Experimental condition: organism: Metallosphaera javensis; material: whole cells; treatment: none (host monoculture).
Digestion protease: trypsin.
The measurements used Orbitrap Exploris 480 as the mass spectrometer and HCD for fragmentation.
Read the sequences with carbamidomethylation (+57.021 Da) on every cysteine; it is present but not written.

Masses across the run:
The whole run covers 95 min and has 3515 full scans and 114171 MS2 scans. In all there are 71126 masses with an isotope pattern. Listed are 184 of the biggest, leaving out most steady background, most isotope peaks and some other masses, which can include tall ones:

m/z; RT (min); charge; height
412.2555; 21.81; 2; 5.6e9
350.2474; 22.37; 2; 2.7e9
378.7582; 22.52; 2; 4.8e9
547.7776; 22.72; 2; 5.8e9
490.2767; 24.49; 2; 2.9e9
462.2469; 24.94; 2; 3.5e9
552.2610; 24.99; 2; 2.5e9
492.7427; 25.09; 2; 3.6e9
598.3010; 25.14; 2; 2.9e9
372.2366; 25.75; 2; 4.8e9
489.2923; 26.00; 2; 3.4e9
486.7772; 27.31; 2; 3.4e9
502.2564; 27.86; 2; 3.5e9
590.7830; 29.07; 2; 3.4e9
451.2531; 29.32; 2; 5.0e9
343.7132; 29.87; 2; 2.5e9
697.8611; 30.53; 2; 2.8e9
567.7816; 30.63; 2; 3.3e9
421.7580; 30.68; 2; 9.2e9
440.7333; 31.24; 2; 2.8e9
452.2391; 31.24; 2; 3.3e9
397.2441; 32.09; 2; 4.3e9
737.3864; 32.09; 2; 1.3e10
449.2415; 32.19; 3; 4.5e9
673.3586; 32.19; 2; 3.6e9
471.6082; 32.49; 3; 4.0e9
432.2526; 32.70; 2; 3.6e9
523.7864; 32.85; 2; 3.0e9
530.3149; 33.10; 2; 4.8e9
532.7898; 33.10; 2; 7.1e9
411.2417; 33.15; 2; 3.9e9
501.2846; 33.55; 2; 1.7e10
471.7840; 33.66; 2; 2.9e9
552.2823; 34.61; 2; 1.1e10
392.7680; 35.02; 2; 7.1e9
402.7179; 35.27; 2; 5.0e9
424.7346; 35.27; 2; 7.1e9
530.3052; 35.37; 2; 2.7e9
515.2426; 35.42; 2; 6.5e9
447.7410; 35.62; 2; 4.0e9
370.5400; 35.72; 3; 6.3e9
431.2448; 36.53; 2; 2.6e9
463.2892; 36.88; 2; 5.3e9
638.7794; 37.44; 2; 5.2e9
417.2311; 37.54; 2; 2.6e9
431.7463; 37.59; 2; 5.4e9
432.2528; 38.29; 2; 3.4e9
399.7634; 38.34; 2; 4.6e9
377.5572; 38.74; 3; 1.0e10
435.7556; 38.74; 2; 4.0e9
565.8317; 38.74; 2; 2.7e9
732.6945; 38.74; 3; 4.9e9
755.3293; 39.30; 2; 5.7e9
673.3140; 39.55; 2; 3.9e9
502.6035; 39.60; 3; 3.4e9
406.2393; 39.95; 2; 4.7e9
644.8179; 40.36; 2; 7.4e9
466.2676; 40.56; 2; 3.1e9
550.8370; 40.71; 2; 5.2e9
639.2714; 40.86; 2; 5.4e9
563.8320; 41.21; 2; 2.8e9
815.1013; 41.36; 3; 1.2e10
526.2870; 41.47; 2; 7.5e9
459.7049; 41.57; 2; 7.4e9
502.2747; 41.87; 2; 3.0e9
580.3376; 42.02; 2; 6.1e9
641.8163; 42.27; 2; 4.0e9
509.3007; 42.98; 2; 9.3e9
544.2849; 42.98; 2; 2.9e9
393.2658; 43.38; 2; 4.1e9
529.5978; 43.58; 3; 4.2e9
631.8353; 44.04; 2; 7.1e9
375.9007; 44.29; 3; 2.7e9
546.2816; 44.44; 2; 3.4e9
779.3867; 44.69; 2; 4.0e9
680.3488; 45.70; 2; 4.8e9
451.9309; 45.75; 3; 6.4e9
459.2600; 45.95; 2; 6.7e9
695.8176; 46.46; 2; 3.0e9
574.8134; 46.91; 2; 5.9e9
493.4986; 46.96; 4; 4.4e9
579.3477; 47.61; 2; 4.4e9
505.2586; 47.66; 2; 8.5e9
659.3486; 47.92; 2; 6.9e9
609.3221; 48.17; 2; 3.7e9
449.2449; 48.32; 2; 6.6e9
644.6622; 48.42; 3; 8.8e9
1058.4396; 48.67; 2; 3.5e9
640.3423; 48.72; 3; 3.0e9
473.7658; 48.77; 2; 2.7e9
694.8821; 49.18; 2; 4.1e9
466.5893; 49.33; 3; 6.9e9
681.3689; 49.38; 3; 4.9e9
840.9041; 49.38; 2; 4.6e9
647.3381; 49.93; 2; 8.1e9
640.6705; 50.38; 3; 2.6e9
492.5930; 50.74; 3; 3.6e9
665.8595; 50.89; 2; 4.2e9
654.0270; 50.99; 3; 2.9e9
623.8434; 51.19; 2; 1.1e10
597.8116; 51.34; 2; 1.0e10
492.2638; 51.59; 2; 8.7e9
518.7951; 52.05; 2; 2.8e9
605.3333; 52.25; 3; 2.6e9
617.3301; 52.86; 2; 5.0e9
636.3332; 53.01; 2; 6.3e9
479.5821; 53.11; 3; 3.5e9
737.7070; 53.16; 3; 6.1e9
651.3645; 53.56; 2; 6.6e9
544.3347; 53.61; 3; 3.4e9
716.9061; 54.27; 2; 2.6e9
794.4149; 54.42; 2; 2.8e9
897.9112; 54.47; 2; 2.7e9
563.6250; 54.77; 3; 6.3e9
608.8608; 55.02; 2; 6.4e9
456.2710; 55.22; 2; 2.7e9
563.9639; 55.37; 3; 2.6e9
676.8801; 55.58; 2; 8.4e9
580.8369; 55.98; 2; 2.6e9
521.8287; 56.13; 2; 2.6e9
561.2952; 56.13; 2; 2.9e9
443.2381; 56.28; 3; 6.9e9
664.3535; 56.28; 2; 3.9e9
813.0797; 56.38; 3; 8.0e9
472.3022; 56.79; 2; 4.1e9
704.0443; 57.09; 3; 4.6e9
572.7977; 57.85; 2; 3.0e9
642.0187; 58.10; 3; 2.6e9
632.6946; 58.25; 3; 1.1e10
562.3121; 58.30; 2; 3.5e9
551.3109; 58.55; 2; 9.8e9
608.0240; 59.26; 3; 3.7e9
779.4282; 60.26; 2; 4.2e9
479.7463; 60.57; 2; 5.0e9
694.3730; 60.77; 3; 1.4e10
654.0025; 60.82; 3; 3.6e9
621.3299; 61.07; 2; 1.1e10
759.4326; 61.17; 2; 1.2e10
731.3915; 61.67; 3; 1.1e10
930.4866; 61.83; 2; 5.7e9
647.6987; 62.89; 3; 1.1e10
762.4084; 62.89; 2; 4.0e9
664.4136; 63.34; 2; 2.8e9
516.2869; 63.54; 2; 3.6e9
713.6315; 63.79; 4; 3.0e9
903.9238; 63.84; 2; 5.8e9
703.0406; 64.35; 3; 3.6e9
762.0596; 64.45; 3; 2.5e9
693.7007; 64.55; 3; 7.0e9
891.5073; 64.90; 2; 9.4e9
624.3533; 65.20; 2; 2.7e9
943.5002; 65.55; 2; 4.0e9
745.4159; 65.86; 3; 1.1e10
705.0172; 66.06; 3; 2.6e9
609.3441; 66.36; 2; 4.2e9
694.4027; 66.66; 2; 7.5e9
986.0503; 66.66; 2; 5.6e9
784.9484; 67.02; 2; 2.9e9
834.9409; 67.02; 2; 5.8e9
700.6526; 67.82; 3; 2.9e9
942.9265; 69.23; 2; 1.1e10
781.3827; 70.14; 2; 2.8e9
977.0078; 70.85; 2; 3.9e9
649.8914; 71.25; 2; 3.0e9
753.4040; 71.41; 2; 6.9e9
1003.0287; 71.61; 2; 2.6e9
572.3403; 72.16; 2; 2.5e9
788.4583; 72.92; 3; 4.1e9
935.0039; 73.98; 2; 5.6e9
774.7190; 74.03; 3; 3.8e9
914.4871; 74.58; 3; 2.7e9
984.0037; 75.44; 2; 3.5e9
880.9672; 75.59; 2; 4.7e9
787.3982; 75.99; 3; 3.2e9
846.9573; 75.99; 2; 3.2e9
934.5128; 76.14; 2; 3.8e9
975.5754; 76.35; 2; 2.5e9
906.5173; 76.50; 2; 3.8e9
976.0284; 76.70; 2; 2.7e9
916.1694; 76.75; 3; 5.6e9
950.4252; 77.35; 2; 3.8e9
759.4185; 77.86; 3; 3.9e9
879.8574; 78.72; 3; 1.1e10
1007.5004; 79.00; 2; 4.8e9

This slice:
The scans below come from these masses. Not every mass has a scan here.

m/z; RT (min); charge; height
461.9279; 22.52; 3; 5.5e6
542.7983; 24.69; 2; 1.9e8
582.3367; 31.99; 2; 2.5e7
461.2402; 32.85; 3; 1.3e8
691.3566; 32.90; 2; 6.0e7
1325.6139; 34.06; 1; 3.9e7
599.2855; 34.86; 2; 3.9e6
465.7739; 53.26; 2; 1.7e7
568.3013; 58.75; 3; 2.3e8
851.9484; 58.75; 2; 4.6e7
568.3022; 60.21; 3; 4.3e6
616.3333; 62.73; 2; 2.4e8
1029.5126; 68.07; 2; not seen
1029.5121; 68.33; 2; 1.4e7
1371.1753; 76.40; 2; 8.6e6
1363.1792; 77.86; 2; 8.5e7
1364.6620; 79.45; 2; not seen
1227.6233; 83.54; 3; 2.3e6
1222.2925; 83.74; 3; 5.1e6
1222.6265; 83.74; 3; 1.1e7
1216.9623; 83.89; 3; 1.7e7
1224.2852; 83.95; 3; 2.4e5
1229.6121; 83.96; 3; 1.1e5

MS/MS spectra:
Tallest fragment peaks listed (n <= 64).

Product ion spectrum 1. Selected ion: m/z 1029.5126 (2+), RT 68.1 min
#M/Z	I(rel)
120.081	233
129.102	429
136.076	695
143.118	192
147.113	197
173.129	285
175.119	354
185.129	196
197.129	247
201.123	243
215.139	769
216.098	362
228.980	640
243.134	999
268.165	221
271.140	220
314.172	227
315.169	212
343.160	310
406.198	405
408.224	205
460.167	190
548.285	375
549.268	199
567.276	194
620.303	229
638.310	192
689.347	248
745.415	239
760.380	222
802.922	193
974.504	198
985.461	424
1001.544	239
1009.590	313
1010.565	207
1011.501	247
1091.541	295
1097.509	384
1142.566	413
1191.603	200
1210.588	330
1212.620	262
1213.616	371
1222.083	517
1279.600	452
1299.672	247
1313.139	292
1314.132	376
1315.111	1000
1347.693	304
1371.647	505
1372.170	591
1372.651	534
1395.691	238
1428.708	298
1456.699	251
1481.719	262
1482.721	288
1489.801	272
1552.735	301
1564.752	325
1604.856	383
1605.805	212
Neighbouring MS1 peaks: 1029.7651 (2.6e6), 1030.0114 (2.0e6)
Ranked matches:
- IYAIDSPGVIPPDGDPFER, probability 90%
Explained peaks:
* 175.12 = y1
* 548.29 = y4
* 1142.57 = y10
* 1482.72 = y14
* 760.38 = b7
* 1395.69 = b14
* 689.35 = y13-H2O(2+)
* 120.08 = immonium F
* 136.08 = immonium Y

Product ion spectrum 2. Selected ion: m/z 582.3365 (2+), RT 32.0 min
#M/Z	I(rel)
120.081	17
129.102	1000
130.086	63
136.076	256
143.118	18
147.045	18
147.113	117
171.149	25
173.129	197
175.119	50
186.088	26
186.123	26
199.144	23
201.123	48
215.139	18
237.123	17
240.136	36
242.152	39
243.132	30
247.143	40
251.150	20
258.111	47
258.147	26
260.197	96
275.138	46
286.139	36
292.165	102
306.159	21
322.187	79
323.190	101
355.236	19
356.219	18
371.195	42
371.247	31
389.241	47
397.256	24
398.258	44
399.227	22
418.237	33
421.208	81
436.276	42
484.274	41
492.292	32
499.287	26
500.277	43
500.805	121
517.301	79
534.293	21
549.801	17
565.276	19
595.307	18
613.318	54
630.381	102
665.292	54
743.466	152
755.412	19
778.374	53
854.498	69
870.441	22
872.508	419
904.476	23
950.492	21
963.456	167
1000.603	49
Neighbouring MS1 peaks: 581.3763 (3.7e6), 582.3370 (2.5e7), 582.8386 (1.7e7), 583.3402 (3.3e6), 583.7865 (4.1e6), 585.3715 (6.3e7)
Ranked matches:
- YKELIQELK, probability 99%
Explained peaks:
* 147.11 = y1
* 260.20 = y2
* 389.24 = y3
* 517.30 = y4
* 630.38 = y5
* 743.47 = y6
* 872.51 = y7
* 1000.60 = y8
* 500.81 = y8(2+)
* 292.17 = b2
* 421.21 = b3
* 534.29 = b4
* 904.48 = b7
* 129.10 = y1-H2O
* 130.09 = y1-NH3
* 499.29 = y4-H2O
* 500.28 = y4-NH3
* 854.50 = y7-H2O
* 492.29 = y8-NH3(2+)
* 275.14 = b2-NH3
* 215.14 = EL-CO internal
* 240.14 = KE-H2O internal
* 242.15 = IQ internal
* 243.13 = EL internal
* 258.15 = KE internal
* 355.24 = LIQ internal
* 356.22 = ELI internal
* 371.20 = IQE internal
* 484.27 = ELIQ internal
* 136.08 = immonium Y

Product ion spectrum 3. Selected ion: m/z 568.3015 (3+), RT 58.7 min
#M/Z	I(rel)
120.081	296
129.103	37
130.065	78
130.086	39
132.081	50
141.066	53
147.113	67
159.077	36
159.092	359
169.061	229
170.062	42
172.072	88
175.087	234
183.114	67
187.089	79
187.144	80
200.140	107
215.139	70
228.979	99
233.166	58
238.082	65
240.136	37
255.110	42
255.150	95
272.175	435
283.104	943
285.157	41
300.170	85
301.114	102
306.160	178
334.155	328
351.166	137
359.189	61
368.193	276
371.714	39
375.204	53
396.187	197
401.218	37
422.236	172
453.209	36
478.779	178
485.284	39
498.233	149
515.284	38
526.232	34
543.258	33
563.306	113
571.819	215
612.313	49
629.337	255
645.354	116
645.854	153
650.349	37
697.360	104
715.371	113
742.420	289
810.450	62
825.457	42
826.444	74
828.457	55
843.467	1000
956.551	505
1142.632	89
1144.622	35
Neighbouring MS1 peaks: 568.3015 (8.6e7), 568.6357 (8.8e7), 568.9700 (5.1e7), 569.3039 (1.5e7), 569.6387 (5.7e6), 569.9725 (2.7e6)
Ranked matches:
- EGNLFWITLNRPDK, probability 99%
Explained peaks:
* 147.11 = y1
* 359.19 = y3
* 629.34 = y5
* 742.42 = y6
* 371.71 = y6(2+)
* 843.47 = y7
* 422.24 = y7(2+)
* 956.55 = y8
* 478.78 = y8(2+)
* 1142.63 = y9
* 571.82 = y9(2+)
* 645.35 = y10(2+)
* 301.11 = b3
* 129.10 = y1-H2O
* 130.09 = y1-NH3
* 612.31 = y5-NH3
* 825.46 = y7-H2O
* 826.44 = y7-NH3
* 563.31 = y9-NH3(2+)
* 169.06 = b2-H2O
* 283.10 = b3-H2O
* 396.19 = b4-H2O
* 543.26 = b5-H2O
* 159.08 = a2
* 172.07 = GN internal
* 187.14 = IT-CO internal
* 215.14 = IT internal
* 272.18 = WI-CO internal
* 285.16 = GNL internal
* 300.17 = WI internal
* 306.16 = FW-CO internal
* 334.16 = FW internal
* 375.20 = NLF internal
* 401.22 = WIT internal
* 485.28 = TLNR internal
* 120.08 = immonium F
* 159.09 = immonium W
* 645.85 = y10(2+) 13C

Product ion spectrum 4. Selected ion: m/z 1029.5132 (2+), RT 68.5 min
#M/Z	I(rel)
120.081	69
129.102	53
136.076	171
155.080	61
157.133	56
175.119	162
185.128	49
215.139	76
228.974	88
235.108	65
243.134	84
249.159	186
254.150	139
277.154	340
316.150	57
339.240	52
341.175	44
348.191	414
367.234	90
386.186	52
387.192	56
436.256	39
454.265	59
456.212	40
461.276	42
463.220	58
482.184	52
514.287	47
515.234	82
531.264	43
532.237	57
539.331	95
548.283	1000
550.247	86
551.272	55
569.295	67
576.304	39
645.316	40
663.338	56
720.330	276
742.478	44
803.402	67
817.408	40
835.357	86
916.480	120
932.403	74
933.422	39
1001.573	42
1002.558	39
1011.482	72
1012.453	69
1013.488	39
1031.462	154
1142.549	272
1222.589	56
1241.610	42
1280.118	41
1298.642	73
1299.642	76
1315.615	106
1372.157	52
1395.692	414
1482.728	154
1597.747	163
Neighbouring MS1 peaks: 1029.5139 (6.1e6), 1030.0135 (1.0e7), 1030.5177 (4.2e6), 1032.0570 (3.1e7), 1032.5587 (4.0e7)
The same precursor as scan 1 and at about the same time. Recurring here: scan 1's y1, y4, y10 and y14.
Ranked matches:
- IYAIDSPGVIPPDGDPFER, probability 99%
Explained peaks:
* 175.12 = y1
* 548.28 = y4
* 720.33 = y6
* 835.36 = y7
* 932.40 = y8
* 515.23 = y9(2+)
* 1142.55 = y10
* 1241.61 = y11
* 1298.64 = y12
* 1482.73 = y14
* 1597.75 = y15
* 277.15 = b2
* 348.19 = b3
* 461.28 = b4
* 576.30 = b5
* 663.34 = b6
* 817.41 = b8
* 916.48 = b9
* 645.32 = b6-H2O
* 249.16 = a2
* 155.08 = PG internal
* 157.13 = AI-CO internal
* 185.13 = AI internal
* 235.11 = YA internal
* 254.15 = PGV internal
* 316.15 = IDS internal
* 367.23 = PGVI internal
* 463.22 = YAID internal
* 482.18 = PPDGD internal
* 120.08 = immonium F
* 136.08 = immonium Y
* 1299.64 = y12 13C

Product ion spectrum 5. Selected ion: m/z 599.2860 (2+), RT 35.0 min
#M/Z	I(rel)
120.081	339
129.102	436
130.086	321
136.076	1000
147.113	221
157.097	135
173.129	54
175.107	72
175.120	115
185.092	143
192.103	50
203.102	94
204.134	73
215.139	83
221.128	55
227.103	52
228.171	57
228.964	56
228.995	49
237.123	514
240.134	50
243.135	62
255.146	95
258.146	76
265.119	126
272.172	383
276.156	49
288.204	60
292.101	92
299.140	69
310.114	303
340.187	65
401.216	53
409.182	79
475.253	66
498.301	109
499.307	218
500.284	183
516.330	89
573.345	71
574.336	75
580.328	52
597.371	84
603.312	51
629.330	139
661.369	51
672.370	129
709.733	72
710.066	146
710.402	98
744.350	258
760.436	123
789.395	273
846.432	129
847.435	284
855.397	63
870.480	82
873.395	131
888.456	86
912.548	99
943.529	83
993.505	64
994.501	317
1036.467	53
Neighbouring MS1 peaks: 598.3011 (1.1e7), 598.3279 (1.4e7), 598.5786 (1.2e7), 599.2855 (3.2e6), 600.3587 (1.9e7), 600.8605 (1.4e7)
Ranked matches:
- GDHVWQAGAEK, probability 99%
Explained peaks:
* 147.11 = y1
* 276.16 = y2
* 475.25 = y5
* 603.31 = y6
* 789.40 = y7
* 888.46 = y8
* 310.11 = b3
* 409.18 = b4
* 129.10 = y1-H2O
* 130.09 = y1-NH3
* 258.15 = y2-H2O
* 292.10 = b3-H2O

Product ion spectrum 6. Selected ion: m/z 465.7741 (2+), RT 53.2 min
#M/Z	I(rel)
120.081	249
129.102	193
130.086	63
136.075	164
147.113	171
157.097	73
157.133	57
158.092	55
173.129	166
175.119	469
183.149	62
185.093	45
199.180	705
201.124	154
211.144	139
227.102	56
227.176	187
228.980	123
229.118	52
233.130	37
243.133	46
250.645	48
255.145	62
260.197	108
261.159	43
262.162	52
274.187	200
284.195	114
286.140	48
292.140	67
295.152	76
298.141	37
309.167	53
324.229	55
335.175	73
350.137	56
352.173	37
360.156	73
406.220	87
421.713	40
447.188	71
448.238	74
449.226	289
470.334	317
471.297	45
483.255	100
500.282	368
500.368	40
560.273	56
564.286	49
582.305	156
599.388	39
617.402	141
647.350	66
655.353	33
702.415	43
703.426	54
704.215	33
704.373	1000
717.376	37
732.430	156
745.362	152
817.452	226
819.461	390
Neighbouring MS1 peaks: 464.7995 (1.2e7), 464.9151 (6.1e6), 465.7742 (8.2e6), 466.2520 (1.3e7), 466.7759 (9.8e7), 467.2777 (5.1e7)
Ranked matches:
- LLGFPEVR, probability 95%
Explained peaks:
* 175.12 = y1
* 274.19 = y2
* 500.28 = y4
* 250.65 = y4(2+)
* 647.35 = y5
* 704.37 = y6
* 817.45 = y7
* 227.18 = b2
* 284.20 = b3
* 158.09 = y1-NH3
* 483.26 = y4-NH3
* 199.18 = a2
* 201.12 = EV-CO internal
* 227.10 = PE internal
* 229.12 = EV internal
* 120.08 = immonium F

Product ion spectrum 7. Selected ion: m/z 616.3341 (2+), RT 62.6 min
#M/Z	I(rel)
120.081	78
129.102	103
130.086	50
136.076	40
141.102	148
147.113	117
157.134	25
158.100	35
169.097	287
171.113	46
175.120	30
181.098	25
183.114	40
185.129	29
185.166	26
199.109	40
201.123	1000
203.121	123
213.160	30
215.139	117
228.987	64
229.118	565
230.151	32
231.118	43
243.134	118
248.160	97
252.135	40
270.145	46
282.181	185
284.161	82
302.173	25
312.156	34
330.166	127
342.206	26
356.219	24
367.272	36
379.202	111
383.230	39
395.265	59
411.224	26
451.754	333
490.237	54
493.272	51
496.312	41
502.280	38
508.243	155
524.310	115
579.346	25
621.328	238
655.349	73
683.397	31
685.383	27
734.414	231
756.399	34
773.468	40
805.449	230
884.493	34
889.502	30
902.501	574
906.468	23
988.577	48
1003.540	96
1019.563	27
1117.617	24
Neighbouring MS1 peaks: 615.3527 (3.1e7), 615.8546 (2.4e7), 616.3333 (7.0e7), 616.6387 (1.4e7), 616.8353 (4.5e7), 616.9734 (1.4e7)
Ranked matches: unassigned

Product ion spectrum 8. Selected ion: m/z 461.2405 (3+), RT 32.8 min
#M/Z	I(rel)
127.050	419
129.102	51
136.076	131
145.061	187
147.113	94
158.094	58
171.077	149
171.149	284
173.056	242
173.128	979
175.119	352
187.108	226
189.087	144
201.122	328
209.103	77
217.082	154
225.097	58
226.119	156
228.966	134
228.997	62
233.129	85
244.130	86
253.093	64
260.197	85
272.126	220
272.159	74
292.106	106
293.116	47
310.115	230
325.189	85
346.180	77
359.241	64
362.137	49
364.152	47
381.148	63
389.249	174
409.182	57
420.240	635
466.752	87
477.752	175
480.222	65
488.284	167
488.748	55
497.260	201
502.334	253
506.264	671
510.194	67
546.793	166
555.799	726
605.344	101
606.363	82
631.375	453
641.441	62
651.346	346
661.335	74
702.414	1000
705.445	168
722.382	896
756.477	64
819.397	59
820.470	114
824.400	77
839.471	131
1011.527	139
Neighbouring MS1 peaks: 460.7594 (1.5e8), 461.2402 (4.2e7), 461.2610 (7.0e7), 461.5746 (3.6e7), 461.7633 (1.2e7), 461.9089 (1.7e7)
Ranked matches:
- GDVVGDHAEITIR, probability 99%
Explained peaks:
* 175.12 = y1
* 389.25 = y3
* 502.33 = y4
* 631.38 = y5
* 702.41 = y6
* 839.47 = y7
* 420.24 = y7(2+)
* 477.75 = y8(2+)
* 1011.53 = y9
* 506.26 = y9(2+)
* 555.80 = y10(2+)
* 173.06 = b2
* 272.13 = b3
* 158.09 = y1-NH3
* 497.26 = y9-H2O(2+)
* 546.79 = y10-H2O(2+)
* 145.06 = a2
* 244.13 = a3
* 209.10 = HA internal
* 225.10 = DH-CO internal
* 253.09 = DH internal
* 310.12 = GDH internal
* 409.18 = VGDH internal
Probably mixed in: SLAYEIAR [z=2] - b2 201.12, b3 272.16, y3 359.24, y4 488.28, y5 651.35, y6 722.38

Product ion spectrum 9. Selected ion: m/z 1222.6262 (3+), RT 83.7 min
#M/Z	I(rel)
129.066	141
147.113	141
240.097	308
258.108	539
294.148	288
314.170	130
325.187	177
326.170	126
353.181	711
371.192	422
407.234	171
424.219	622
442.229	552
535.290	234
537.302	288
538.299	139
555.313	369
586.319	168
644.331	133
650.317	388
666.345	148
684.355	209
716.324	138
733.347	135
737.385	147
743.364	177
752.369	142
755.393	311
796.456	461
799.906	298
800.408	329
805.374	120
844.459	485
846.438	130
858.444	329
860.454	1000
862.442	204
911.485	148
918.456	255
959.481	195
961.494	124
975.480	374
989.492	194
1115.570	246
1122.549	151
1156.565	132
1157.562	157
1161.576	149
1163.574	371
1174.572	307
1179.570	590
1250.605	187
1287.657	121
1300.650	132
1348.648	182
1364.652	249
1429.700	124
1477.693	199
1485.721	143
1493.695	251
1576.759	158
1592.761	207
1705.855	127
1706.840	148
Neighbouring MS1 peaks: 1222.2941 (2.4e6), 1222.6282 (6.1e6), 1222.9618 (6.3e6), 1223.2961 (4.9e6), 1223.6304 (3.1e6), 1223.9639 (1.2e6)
Ranked matches:
- EQLAIEAYANALESLVMILVENAGFDPIDQLM[+15.9949]K selected as M+1, probability 99%
Explained peaks:
* 147.11 = y1
* 294.15 = y2
* 407.23 = y3
* 535.29 = y4
* 650.32 = y5
* 860.45 = y7
* 975.48 = y8
* 1122.55 = y9
* 1179.57 = y10
* 1250.61 = y11
* 1364.65 = y12
* 1493.70 = y13
* 1592.76 = y14
* 1705.86 = y15
* 258.11 = b2
* 371.19 = b3
* 442.23 = b4
* 555.31 = b5
* 684.36 = b6
* 755.39 = b7
* 918.46 = b8
* 989.49 = b9
* 1174.57 = b11
* 1287.66 = b12
* 586.32 = y5-CH4SO
* 796.46 = y7-CH4SO
* 911.49 = y8-CH4SO
* 1115.57 = y10-CH4SO
* 1300.65 = y12-CH4SO
* 1429.70 = y13-CH4SO
* 240.10 = b2-H2O
* 353.18 = b3-H2O
* 424.22 = b4-H2O
* 537.30 = b5-H2O
* 666.35 = b6-H2O
* 737.39 = b7-H2O
* 1156.57 = b11-H2O
* 1485.72 = b14-H2O
* 961.49 = a9
* 129.07 = AG internal
* 314.17 = AIE internal
* 326.17 = DPI internal
* 1157.56 = b11-H2O 13C

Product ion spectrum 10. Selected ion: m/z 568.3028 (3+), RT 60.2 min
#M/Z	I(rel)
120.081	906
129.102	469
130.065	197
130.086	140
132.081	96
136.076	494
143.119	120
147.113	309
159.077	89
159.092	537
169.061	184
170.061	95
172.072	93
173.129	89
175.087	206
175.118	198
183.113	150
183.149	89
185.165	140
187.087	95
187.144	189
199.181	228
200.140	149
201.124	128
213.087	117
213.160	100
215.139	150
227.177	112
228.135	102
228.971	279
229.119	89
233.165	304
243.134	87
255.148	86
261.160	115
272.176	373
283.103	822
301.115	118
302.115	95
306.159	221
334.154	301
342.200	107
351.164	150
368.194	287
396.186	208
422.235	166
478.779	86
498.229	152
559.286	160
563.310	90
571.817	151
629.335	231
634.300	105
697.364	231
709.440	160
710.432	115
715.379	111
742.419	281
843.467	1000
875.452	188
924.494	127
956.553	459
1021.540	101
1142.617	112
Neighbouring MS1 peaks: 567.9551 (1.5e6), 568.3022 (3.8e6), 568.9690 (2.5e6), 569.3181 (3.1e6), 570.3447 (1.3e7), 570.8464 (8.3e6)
Same precursor as scan 3. Recurring here: scan 3's y5, y6, y7, y7(2+), y8, y8(2+), y9 and y9(2+).
Ranked matches:
- EGNLFWITLNRPDK, probability 99%
Explained peaks:
* 147.11 = y1
* 629.34 = y5
* 742.42 = y6
* 843.47 = y7
* 422.24 = y7(2+)
* 956.55 = y8
* 478.78 = y8(2+)
* 1142.62 = y9
* 571.82 = y9(2+)
* 301.12 = b3
* 129.10 = y1-H2O
* 130.09 = y1-NH3
* 563.31 = y9-NH3(2+)
* 169.06 = b2-H2O
* 283.10 = b3-H2O
* 396.19 = b4-H2O
* 159.08 = a2
* 172.07 = GN internal
* 187.14 = IT-CO internal
* 200.14 = NL-CO internal
* 213.09 = PD internal
* 215.14 = IT internal
* 228.14 = NL internal
* 233.17 = LF-CO internal
* 261.16 = LF internal
* 306.16 = FW-CO internal
* 334.15 = FW internal
* 120.08 = immonium F
* 159.09 = immonium W

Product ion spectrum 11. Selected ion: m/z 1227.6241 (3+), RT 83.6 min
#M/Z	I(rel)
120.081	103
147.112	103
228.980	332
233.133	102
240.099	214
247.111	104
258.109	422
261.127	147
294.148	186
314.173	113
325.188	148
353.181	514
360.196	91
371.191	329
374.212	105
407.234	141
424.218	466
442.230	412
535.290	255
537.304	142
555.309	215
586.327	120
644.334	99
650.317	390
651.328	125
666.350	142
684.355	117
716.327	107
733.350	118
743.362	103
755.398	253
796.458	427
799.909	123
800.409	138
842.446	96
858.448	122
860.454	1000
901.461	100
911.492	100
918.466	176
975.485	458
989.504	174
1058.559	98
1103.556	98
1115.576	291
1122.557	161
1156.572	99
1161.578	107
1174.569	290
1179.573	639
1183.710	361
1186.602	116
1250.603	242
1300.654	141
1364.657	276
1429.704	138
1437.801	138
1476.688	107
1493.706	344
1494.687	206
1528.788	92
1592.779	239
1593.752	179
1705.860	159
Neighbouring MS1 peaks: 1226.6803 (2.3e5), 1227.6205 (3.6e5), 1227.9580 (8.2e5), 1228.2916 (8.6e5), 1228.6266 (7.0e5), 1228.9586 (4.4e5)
Ranked matches:
- EQLAIEAYANALESLVM[+15.9949]ILVENAGFDPIDQLM[+15.9949]K, probability 99%
Explained peaks:
* 147.11 = y1
* 294.15 = y2
* 407.23 = y3
* 535.29 = y4
* 650.32 = y5
* 860.45 = y7
* 975.49 = y8
* 1122.56 = y9
* 1179.57 = y10
* 1250.60 = y11
* 1364.66 = y12
* 1493.71 = y13
* 1592.78 = y14
* 1705.86 = y15
* 258.11 = b2
* 371.19 = b3
* 442.23 = b4
* 555.31 = b5
* 684.36 = b6
* 755.40 = b7
* 918.47 = b8
* 989.50 = b9
* 1103.56 = b10
* 1174.57 = b11
* 796.46 = y7-CH4SO
* 842.45 = y7-H2O
* 1058.56 = y9-CH4SO
* 1115.58 = y10-CH4SO
* 1161.58 = y10-H2O
* 1300.65 = y12-CH4SO
* 1429.70 = y13-CH4SO
* 1476.69 = y13-NH3
* 901.46 = y16-NH3(2+)
* 240.10 = b2-H2O
* 353.18 = b3-H2O
* 424.22 = b4-H2O
* 537.30 = b5-H2O
* 666.35 = b6-H2O
* 1156.57 = b11-H2O
* 233.13 = M[+15.9949]I-CO internal
* 247.11 = VM[+15.9949] internal
* 261.13 = M[+15.9949]I internal
* 314.17 = AIE internal
* 360.20 = LVM[+15.9949] internal
* 374.21 = M[+15.9949]IL internal
* 120.08 = immonium F

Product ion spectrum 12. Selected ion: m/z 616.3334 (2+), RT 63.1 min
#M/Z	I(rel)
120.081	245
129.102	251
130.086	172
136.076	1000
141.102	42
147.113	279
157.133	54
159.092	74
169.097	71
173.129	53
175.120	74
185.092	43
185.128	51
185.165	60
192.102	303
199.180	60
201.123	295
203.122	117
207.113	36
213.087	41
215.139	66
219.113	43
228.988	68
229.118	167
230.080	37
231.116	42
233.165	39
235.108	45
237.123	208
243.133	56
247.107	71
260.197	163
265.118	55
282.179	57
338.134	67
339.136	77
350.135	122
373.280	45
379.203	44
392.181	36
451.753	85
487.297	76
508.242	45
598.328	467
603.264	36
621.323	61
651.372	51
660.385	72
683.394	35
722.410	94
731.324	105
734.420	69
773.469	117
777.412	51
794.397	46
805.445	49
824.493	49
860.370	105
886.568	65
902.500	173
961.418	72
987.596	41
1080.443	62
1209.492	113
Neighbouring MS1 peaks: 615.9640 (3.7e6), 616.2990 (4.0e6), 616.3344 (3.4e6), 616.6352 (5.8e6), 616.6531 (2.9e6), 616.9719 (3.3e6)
Ranked matches: unidentified

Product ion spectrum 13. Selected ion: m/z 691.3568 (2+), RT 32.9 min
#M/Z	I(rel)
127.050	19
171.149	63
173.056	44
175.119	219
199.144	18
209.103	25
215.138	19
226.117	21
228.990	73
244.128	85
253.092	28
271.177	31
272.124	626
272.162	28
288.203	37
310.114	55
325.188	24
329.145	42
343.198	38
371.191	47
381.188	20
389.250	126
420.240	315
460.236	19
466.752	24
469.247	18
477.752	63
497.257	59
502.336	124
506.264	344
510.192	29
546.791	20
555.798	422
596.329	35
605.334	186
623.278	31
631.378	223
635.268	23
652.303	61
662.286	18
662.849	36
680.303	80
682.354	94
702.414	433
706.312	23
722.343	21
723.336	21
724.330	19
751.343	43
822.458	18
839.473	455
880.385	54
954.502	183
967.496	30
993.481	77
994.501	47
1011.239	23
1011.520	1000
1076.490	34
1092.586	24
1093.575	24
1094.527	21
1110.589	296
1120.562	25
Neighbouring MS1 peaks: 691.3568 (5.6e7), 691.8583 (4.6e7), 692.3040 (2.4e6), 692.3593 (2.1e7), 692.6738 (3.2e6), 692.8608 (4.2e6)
Same neutral mass as scan 8, in a different charge state and at about the same time. Shared peaks include scan 8's y5, y6, y7, y7(2+), y8(2+), y9, y9(2+) and y10(2+).
Ranked matches:
- GDVVGDHAEITIR, probability 99%
Explained peaks:
* 175.12 = y1
* 288.20 = y2
* 389.25 = y3
* 502.34 = y4
* 631.38 = y5
* 702.41 = y6
* 839.47 = y7
* 420.24 = y7(2+)
* 954.50 = y8
* 477.75 = y8(2+)
* 1011.52 = y9
* 506.26 = y9(2+)
* 1110.59 = y10
* 555.80 = y10(2+)
* 605.33 = y11(2+)
* 662.85 = y12(2+)
* 173.06 = b2
* 272.12 = b3
* 371.19 = b4
* 680.30 = b7
* 751.34 = b8
* 880.39 = b9
* 271.18 = y2-NH3
* 343.20 = y6-NH3(2+)
* 994.50 = y9-NH3
* 497.26 = y9-H2O(2+)
* 1092.59 = y10-H2O
* 1093.58 = y10-NH3
* 546.79 = y10-H2O(2+)
* 596.33 = y11-H2O(2+)
* 662.29 = b7-H2O
* 1076.49 = b11-H2O
* 244.13 = a3
* 652.30 = a7
* 682.35 = parent-H2O(2+)
* 171.15 = VV-CO internal
* 199.14 = VV internal
* 209.10 = HA internal
* 215.14 = IT internal
* 253.09 = DH internal
* 310.11 = GDH internal

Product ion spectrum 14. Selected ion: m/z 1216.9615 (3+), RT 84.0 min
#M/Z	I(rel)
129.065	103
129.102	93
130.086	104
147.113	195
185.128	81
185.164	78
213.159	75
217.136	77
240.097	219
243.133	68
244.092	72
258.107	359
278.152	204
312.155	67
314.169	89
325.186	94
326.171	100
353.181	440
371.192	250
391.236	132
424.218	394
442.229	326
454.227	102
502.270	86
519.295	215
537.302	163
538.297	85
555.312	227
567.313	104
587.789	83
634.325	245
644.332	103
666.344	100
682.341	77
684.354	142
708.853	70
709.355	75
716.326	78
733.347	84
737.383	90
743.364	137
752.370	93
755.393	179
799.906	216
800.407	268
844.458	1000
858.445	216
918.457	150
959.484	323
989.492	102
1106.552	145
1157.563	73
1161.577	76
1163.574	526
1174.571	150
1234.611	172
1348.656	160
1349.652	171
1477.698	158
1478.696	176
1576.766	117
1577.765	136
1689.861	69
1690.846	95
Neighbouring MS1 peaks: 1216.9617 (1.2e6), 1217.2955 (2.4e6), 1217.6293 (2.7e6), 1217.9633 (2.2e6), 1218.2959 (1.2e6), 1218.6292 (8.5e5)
Relative to scan 11, this peptide measures about 31.99 Da lighter. Shared peaks include that scan's b4, b5, b6, b7, b8, b9, b11 and y1.
Ranked matches:
- EQLAIEAYANALESLVMILVENAGFDPIDQLMK, probability 99%
Explained peaks:
* 147.11 = y1
* 278.15 = y2
* 391.24 = y3
* 519.30 = y4
* 634.33 = y5
* 844.46 = y7
* 959.48 = y8
* 1106.55 = y9
* 1163.57 = y10
* 1234.61 = y11
* 1348.66 = y12
* 1477.70 = y13
* 1576.77 = y14
* 1689.86 = y15
* 258.11 = b2
* 371.19 = b3
* 442.23 = b4
* 555.31 = b5
* 684.35 = b6
* 755.39 = b7
* 918.46 = b8
* 989.49 = b9
* 1174.57 = b11
* 129.10 = y1-H2O
* 130.09 = y1-NH3
* 502.27 = y4-NH3
* 240.10 = b2-H2O
* 353.18 = b3-H2O
* 424.22 = b4-H2O
* 537.30 = b5-H2O
* 666.34 = b6-H2O
* 737.38 = b7-H2O
* 129.07 = AG internal
* 185.13 = LA internal
* 185.16 = LV-CO internal
* 213.16 = LV internal
* 243.13 = IE internal
* 244.09 = EN internal
* 314.17 = AIE internal
* 326.17 = DPI internal
* 454.23 = PIDQ internal
* 567.31 = PIDQL internal
* 1349.65 = y12 13C
* 1478.70 = y13 13C
* 1577.77 = y14 13C

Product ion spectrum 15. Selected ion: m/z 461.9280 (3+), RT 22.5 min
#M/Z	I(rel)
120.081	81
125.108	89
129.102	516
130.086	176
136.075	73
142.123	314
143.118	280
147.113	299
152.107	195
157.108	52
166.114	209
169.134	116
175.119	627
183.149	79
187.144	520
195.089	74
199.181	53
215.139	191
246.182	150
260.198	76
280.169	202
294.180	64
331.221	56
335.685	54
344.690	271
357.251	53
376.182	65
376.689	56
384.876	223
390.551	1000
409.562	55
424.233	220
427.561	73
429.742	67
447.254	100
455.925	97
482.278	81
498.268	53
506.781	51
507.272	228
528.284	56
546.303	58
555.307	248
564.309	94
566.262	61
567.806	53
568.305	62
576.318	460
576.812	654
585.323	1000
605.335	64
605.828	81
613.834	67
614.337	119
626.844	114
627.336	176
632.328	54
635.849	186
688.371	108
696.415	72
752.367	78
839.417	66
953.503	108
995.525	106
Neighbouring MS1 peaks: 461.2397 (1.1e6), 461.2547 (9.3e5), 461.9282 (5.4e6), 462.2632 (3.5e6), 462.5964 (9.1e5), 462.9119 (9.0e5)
Ranked matches:
- LTPIRDEVERR, probability 99%
Explained peaks:
* 175.12 = y1
* 331.22 = y2
* 166.11 = y2(2+)
* 280.17 = y4(2+)
* 688.37 = y5
* 344.69 = y5(2+)
* 585.32 = y9(2+)
* 390.55 = y9(3+)
* 635.85 = y10(2+)
* 424.23 = y10(3+)
* 215.14 = b2
* 605.34 = b10(2+)
* 157.11 = y1-H2O
* 335.69 = y5-H2O(2+)
* 528.28 = y8-NH3(2+)
* 576.32 = y9-H2O(2+)
* 576.81 = y9-NH3(2+)
* 626.84 = y10-H2O(2+)
* 627.34 = y10-NH3(2+)
* 294.18 = b3-H2O
* 187.14 = a2
* 455.93 = parent-H2O(3+)

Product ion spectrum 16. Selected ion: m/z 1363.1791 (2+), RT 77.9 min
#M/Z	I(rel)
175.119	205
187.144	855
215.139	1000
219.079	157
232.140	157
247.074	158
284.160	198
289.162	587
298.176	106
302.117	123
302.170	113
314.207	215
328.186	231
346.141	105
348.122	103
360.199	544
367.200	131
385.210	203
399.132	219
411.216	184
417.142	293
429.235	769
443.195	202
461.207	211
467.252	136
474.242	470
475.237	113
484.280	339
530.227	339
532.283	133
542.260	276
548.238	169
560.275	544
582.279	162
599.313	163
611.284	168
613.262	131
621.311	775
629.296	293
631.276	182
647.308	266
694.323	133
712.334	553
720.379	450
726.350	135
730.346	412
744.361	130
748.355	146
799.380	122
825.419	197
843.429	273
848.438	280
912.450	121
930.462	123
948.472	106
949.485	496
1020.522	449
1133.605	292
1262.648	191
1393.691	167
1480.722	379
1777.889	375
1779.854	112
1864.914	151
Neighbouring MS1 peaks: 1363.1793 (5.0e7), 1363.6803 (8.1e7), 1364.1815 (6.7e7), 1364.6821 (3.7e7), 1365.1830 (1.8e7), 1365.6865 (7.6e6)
Ranked matches: no confident match

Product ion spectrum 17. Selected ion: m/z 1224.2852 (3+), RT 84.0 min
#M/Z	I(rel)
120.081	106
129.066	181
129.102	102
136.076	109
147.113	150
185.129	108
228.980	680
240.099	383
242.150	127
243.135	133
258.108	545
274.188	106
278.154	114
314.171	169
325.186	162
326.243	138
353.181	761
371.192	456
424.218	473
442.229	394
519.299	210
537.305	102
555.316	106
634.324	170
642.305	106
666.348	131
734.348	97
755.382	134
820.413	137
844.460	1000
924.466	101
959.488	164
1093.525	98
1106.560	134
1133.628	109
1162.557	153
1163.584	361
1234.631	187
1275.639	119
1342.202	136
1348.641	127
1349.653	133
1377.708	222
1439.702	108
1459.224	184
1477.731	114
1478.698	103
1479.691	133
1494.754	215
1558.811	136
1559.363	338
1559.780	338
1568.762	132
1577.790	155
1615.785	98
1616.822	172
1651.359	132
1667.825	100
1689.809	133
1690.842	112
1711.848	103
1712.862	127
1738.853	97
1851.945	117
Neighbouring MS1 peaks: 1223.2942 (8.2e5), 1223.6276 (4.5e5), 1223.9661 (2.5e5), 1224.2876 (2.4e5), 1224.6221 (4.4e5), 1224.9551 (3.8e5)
Relative to scan 14, the neutral mass is about 21.97 Da heavier. The peaks in common include scan 14's y4, y5, y7, y8, y9, y10, y11 and y12. Moved by the same mass: scan 14's y15 to 1711.85.
Ranked matches:
- EQLAIEAYANALESLVMILVENAGFDPIDQLMK with a sodium ion in place of a proton (+21.982 Da); the site is not settled, probability 90%
Explained peaks:
* 147.11 = y1
* 278.15 = y2
* 519.30 = y4
* 634.32 = y5
* 844.46 = y7
* 959.49 = y8
* 1106.56 = y9
* 1163.58 = y10
* 1234.63 = y11
* 1348.64 = y12
* 1711.85 = y15
* 258.11 = b2
* 371.19 = b3
* 442.23 = b4
* 555.32 = b5
* 755.38 = b7
* 1616.82 = b15
* 129.10 = y1-H2O
* 1275.64 = y23-H2O(2+)
* 240.10 = b2-H2O
* 353.18 = b3-H2O
* 424.22 = b4-H2O
* 537.31 = b5-H2O
* 666.35 = b6-H2O
* 129.07 = AG internal
* 185.13 = LA internal
* 242.15 = QL internal
* 243.14 = IE internal
* 314.17 = AIE internal
* 326.24 = ILV internal
* 120.08 = immonium F
* 136.08 = immonium Y
* 1349.65 = y12 13C
* 1712.86 = y15 13C

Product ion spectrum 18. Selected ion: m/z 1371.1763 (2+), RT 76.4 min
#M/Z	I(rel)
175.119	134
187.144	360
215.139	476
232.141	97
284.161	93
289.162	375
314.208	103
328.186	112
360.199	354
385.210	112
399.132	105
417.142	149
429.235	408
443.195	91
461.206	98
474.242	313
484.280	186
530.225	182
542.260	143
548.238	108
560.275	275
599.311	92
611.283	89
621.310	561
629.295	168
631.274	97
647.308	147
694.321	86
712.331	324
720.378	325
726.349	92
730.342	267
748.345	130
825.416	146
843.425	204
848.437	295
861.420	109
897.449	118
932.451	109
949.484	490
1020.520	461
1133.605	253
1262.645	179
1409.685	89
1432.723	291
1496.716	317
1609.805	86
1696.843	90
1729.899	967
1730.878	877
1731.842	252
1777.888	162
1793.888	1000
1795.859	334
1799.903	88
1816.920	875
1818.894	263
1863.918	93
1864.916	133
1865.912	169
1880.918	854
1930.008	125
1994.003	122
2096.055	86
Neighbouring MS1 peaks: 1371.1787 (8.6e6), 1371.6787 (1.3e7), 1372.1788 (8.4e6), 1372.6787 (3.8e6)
Ranked matches: unidentified

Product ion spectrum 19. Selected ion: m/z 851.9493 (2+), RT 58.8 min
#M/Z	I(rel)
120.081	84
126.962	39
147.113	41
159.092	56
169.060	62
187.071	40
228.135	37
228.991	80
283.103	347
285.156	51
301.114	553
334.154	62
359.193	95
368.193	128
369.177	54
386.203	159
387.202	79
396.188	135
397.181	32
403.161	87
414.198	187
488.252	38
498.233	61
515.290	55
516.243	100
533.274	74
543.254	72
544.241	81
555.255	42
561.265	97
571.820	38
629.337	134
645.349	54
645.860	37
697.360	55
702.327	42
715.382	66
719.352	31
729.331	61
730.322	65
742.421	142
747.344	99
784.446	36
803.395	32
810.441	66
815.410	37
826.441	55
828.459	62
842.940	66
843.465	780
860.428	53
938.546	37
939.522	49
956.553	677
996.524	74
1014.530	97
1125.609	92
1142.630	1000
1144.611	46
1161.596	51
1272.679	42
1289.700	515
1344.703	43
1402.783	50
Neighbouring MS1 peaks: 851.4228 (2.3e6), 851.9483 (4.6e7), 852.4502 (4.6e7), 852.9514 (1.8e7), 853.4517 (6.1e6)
Same neutral mass as scan 3, at another charge and at about the same time. Recurring here: scan 3's y3, y5, y6, y7, y8, y9, y9(2+) and y10(2+).
Ranked matches:
- EGNLFWITLNRPDK, probability 99%
Explained peaks:
* 147.11 = y1
* 359.19 = y3
* 515.29 = y4
* 629.34 = y5
* 742.42 = y6
* 843.47 = y7
* 956.55 = y8
* 1142.63 = y9
* 571.82 = y9(2+)
* 1289.70 = y10
* 645.35 = y10(2+)
* 1402.78 = y11
* 187.07 = b2
* 301.11 = b3
* 414.20 = b4
* 561.27 = b5
* 747.34 = b6
* 860.43 = b7
* 1344.70 = b11
* 826.44 = y7-NH3
* 938.55 = y8-H2O
* 939.52 = y8-NH3
* 1125.61 = y9-NH3
* 1272.68 = y10-NH3
* 169.06 = b2-H2O
* 283.10 = b3-H2O
* 396.19 = b4-H2O
* 543.25 = b5-H2O
* 544.24 = b5-NH3
* 729.33 = b6-H2O
* 730.32 = b6-NH3
* 386.20 = a4
* 533.27 = a5
* 719.35 = a6
* 842.94 = parent-H2O(2+)
* 228.14 = NL internal
* 285.16 = GNL internal
* 334.15 = FW internal
* 120.08 = immonium F
* 159.09 = immonium W

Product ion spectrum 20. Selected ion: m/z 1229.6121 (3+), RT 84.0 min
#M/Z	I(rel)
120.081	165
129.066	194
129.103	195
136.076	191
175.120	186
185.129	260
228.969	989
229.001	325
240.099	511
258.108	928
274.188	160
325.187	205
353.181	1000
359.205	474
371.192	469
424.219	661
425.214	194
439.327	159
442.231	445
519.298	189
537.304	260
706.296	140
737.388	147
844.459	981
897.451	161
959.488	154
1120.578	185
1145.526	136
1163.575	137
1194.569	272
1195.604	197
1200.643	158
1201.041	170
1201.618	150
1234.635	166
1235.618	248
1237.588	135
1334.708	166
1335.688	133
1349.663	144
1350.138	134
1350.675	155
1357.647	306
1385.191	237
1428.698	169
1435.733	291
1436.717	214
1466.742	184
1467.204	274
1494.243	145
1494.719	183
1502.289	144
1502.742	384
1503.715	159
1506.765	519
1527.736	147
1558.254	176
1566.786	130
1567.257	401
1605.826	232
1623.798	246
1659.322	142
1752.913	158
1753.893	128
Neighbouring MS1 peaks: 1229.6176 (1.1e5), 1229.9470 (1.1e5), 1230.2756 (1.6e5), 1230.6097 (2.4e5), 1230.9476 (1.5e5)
Ranked matches:
- EQLAIEAYANALESLVM[+15.9949]ILVENAGFDPIDQLMK with a sodium ion in place of a proton (+21.982 Da); the site is not settled, probability 40%
Explained peaks:
* 519.30 = y4
* 844.46 = y7
* 959.49 = y8
* 1163.58 = y10
* 1234.64 = y11
* 1349.66 = y24(2+)
* 1385.19 = y25(2+)
* 1466.74 = y26(2+)
* 1566.79 = y28(2+)
* 258.11 = b2
* 371.19 = b3
* 442.23 = b4
* 1503.72 = b14
* 129.10 = y1-H2O
* 1558.25 = y28-NH3(2+)
* 240.10 = b2-H2O
* 353.18 = b3-H2O
* 424.22 = b4-H2O
* 537.30 = b5-H2O
* 737.39 = b7-H2O
* 129.07 = AG internal
* 185.13 = LA internal
* 120.08 = immonium F
* 136.08 = immonium Y

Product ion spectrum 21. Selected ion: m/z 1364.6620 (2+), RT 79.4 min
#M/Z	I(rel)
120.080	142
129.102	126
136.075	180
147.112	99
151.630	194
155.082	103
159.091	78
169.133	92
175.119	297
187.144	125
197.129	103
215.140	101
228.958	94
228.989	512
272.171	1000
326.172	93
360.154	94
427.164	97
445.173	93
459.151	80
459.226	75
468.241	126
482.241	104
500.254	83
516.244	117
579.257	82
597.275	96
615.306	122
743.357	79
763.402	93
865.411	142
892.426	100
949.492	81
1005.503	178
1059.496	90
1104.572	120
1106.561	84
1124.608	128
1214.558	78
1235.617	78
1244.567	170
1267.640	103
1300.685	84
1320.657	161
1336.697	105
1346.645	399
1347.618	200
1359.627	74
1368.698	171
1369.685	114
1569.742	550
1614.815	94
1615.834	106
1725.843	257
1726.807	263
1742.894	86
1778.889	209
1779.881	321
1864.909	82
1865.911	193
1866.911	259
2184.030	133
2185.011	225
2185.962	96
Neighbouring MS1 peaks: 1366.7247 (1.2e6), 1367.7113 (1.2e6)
Ranked matches:
- TIVDMSTISPSVSM[+15.9949]ELATQVFNAGGR selected as M+1, probability 50%
Explained peaks:
* 175.12 = y1
* 949.49 = y9
* 1779.88 = y17
* 1866.91 = y18
* 215.14 = b2
* 1778.89 = b17
* 197.13 = b2-H2O
* 187.14 = a2
* 120.08 = immonium F

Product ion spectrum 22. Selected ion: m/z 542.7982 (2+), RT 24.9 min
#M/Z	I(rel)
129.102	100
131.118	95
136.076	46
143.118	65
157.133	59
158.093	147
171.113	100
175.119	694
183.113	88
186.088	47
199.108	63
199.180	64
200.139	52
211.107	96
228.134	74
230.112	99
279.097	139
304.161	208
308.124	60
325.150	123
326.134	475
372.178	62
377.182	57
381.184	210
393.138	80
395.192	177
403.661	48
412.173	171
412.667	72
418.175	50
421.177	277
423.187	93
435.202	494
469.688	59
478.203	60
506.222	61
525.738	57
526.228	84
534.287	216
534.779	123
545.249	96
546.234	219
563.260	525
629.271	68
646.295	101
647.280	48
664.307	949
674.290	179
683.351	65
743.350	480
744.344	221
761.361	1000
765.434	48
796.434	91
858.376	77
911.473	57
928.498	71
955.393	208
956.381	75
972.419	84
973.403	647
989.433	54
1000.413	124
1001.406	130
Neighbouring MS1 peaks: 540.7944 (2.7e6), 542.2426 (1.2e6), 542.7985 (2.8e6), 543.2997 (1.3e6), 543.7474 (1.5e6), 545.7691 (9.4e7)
Ranked matches:
- RYTYVLNR, probability 90%
Explained peaks:
* 175.12 = y1
* 765.43 = y6
* 928.50 = y7
* 683.35 = b5
* 796.43 = b6
* 158.09 = y1-NH3
* 911.47 = y7-NH3
* 534.29 = parent-NH3(2+)
* 136.08 = immonium Y

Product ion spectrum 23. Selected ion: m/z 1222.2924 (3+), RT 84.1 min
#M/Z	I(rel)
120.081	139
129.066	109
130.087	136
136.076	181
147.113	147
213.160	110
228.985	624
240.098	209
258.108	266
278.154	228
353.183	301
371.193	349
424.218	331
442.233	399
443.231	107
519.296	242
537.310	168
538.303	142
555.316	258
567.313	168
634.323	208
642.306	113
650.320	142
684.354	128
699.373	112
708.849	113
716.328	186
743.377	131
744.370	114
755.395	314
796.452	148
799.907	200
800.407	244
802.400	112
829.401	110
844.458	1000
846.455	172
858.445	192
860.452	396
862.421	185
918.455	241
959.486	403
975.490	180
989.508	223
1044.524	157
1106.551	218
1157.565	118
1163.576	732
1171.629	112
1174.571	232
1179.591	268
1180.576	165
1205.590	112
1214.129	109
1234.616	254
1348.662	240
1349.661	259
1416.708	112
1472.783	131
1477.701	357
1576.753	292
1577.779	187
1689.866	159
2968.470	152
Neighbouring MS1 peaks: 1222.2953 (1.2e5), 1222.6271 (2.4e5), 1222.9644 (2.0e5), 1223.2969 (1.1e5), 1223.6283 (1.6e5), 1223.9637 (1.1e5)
Compared with scan 11, this peptide measures about 16.00 Da lighter. Shared peaks include that scan's b4, b5, b6, b7, b8, b9, b11 and y1. Shifted by that mass: scan 11's y2 to 278.15, y4 to 519.30, y5 to 634.32, y7 to 844.46, y8 to 959.49.
Ranked matches:
- EQLAIEAYANALESLVM[+15.9949]ILVENAGFDPIDQLMK, probability 99%
Explained peaks:
* 147.11 = y1
* 278.15 = y2
* 519.30 = y4
* 634.32 = y5
* 844.46 = y7
* 959.49 = y8
* 1106.55 = y9
* 1163.58 = y10
* 1234.62 = y11
* 1348.66 = y12
* 1477.70 = y13
* 1576.75 = y14
* 1689.87 = y15
* 975.49 = y17(2+)
* 258.11 = b2
* 371.19 = b3
* 442.23 = b4
* 555.32 = b5
* 684.35 = b6
* 755.40 = b7
* 918.46 = b8
* 989.51 = b9
* 1174.57 = b11
* 1416.71 = b13
* 130.09 = y1-NH3
* 240.10 = b2-H2O
* 353.18 = b3-H2O
* 424.22 = b4-H2O
* 537.31 = b5-H2O
* 1157.57 = b11-NH3
* 129.07 = AG internal
* 213.16 = LV internal
* 567.31 = PIDQL internal
* 120.08 = immonium F
* 136.08 = immonium Y
* 1349.66 = y12 13C

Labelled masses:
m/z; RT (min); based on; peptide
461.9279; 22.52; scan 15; LTPIRDEVERR
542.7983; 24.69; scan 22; RYTYVLNR
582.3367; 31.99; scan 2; YKELIQELK
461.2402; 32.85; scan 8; GDVVGDHAEITIR
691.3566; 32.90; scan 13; GDVVGDHAEITIR
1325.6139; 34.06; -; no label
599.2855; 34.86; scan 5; GDHVWQAGAEK
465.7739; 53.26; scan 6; LLGFPEVR
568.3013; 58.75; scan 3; EGNLFWITLNRPDK
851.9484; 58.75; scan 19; EGNLFWITLNRPDK
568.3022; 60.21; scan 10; EGNLFWITLNRPDK
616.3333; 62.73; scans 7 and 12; no label
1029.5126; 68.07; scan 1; IYAIDSPGVIPPDGDPFER
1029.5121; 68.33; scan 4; IYAIDSPGVIPPDGDPFER
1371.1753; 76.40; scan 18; no label
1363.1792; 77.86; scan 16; no label
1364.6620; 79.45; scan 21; TIVDMSTISPSVSM[+15.9949]ELATQVFNAGGR selected as M+1 (only a guess)
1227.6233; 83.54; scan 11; EQLAIEAYANALESLVM[+15.9949]ILVENAGFDPIDQLM[+15.9949]K
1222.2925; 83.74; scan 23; EQLAIEAYANALESLVM[+15.9949]ILVENAGFDPIDQLMK
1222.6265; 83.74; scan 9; EQLAIEAYANALESLVMILVENAGFDPIDQLM[+15.9949]K selected as M+1
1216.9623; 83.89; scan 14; EQLAIEAYANALESLVMILVENAGFDPIDQLMK
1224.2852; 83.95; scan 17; EQLAIEAYANALESLVMILVENAGFDPIDQLMK with a sodium ion in place of a proton (+21.982 Da); the site is not settled
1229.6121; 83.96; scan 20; EQLAIEAYANALESLVM[+15.9949]ILVENAGFDPIDQLMK with a sodium ion in place of a proton (+21.982 Da) (unlocalised) (only a guess)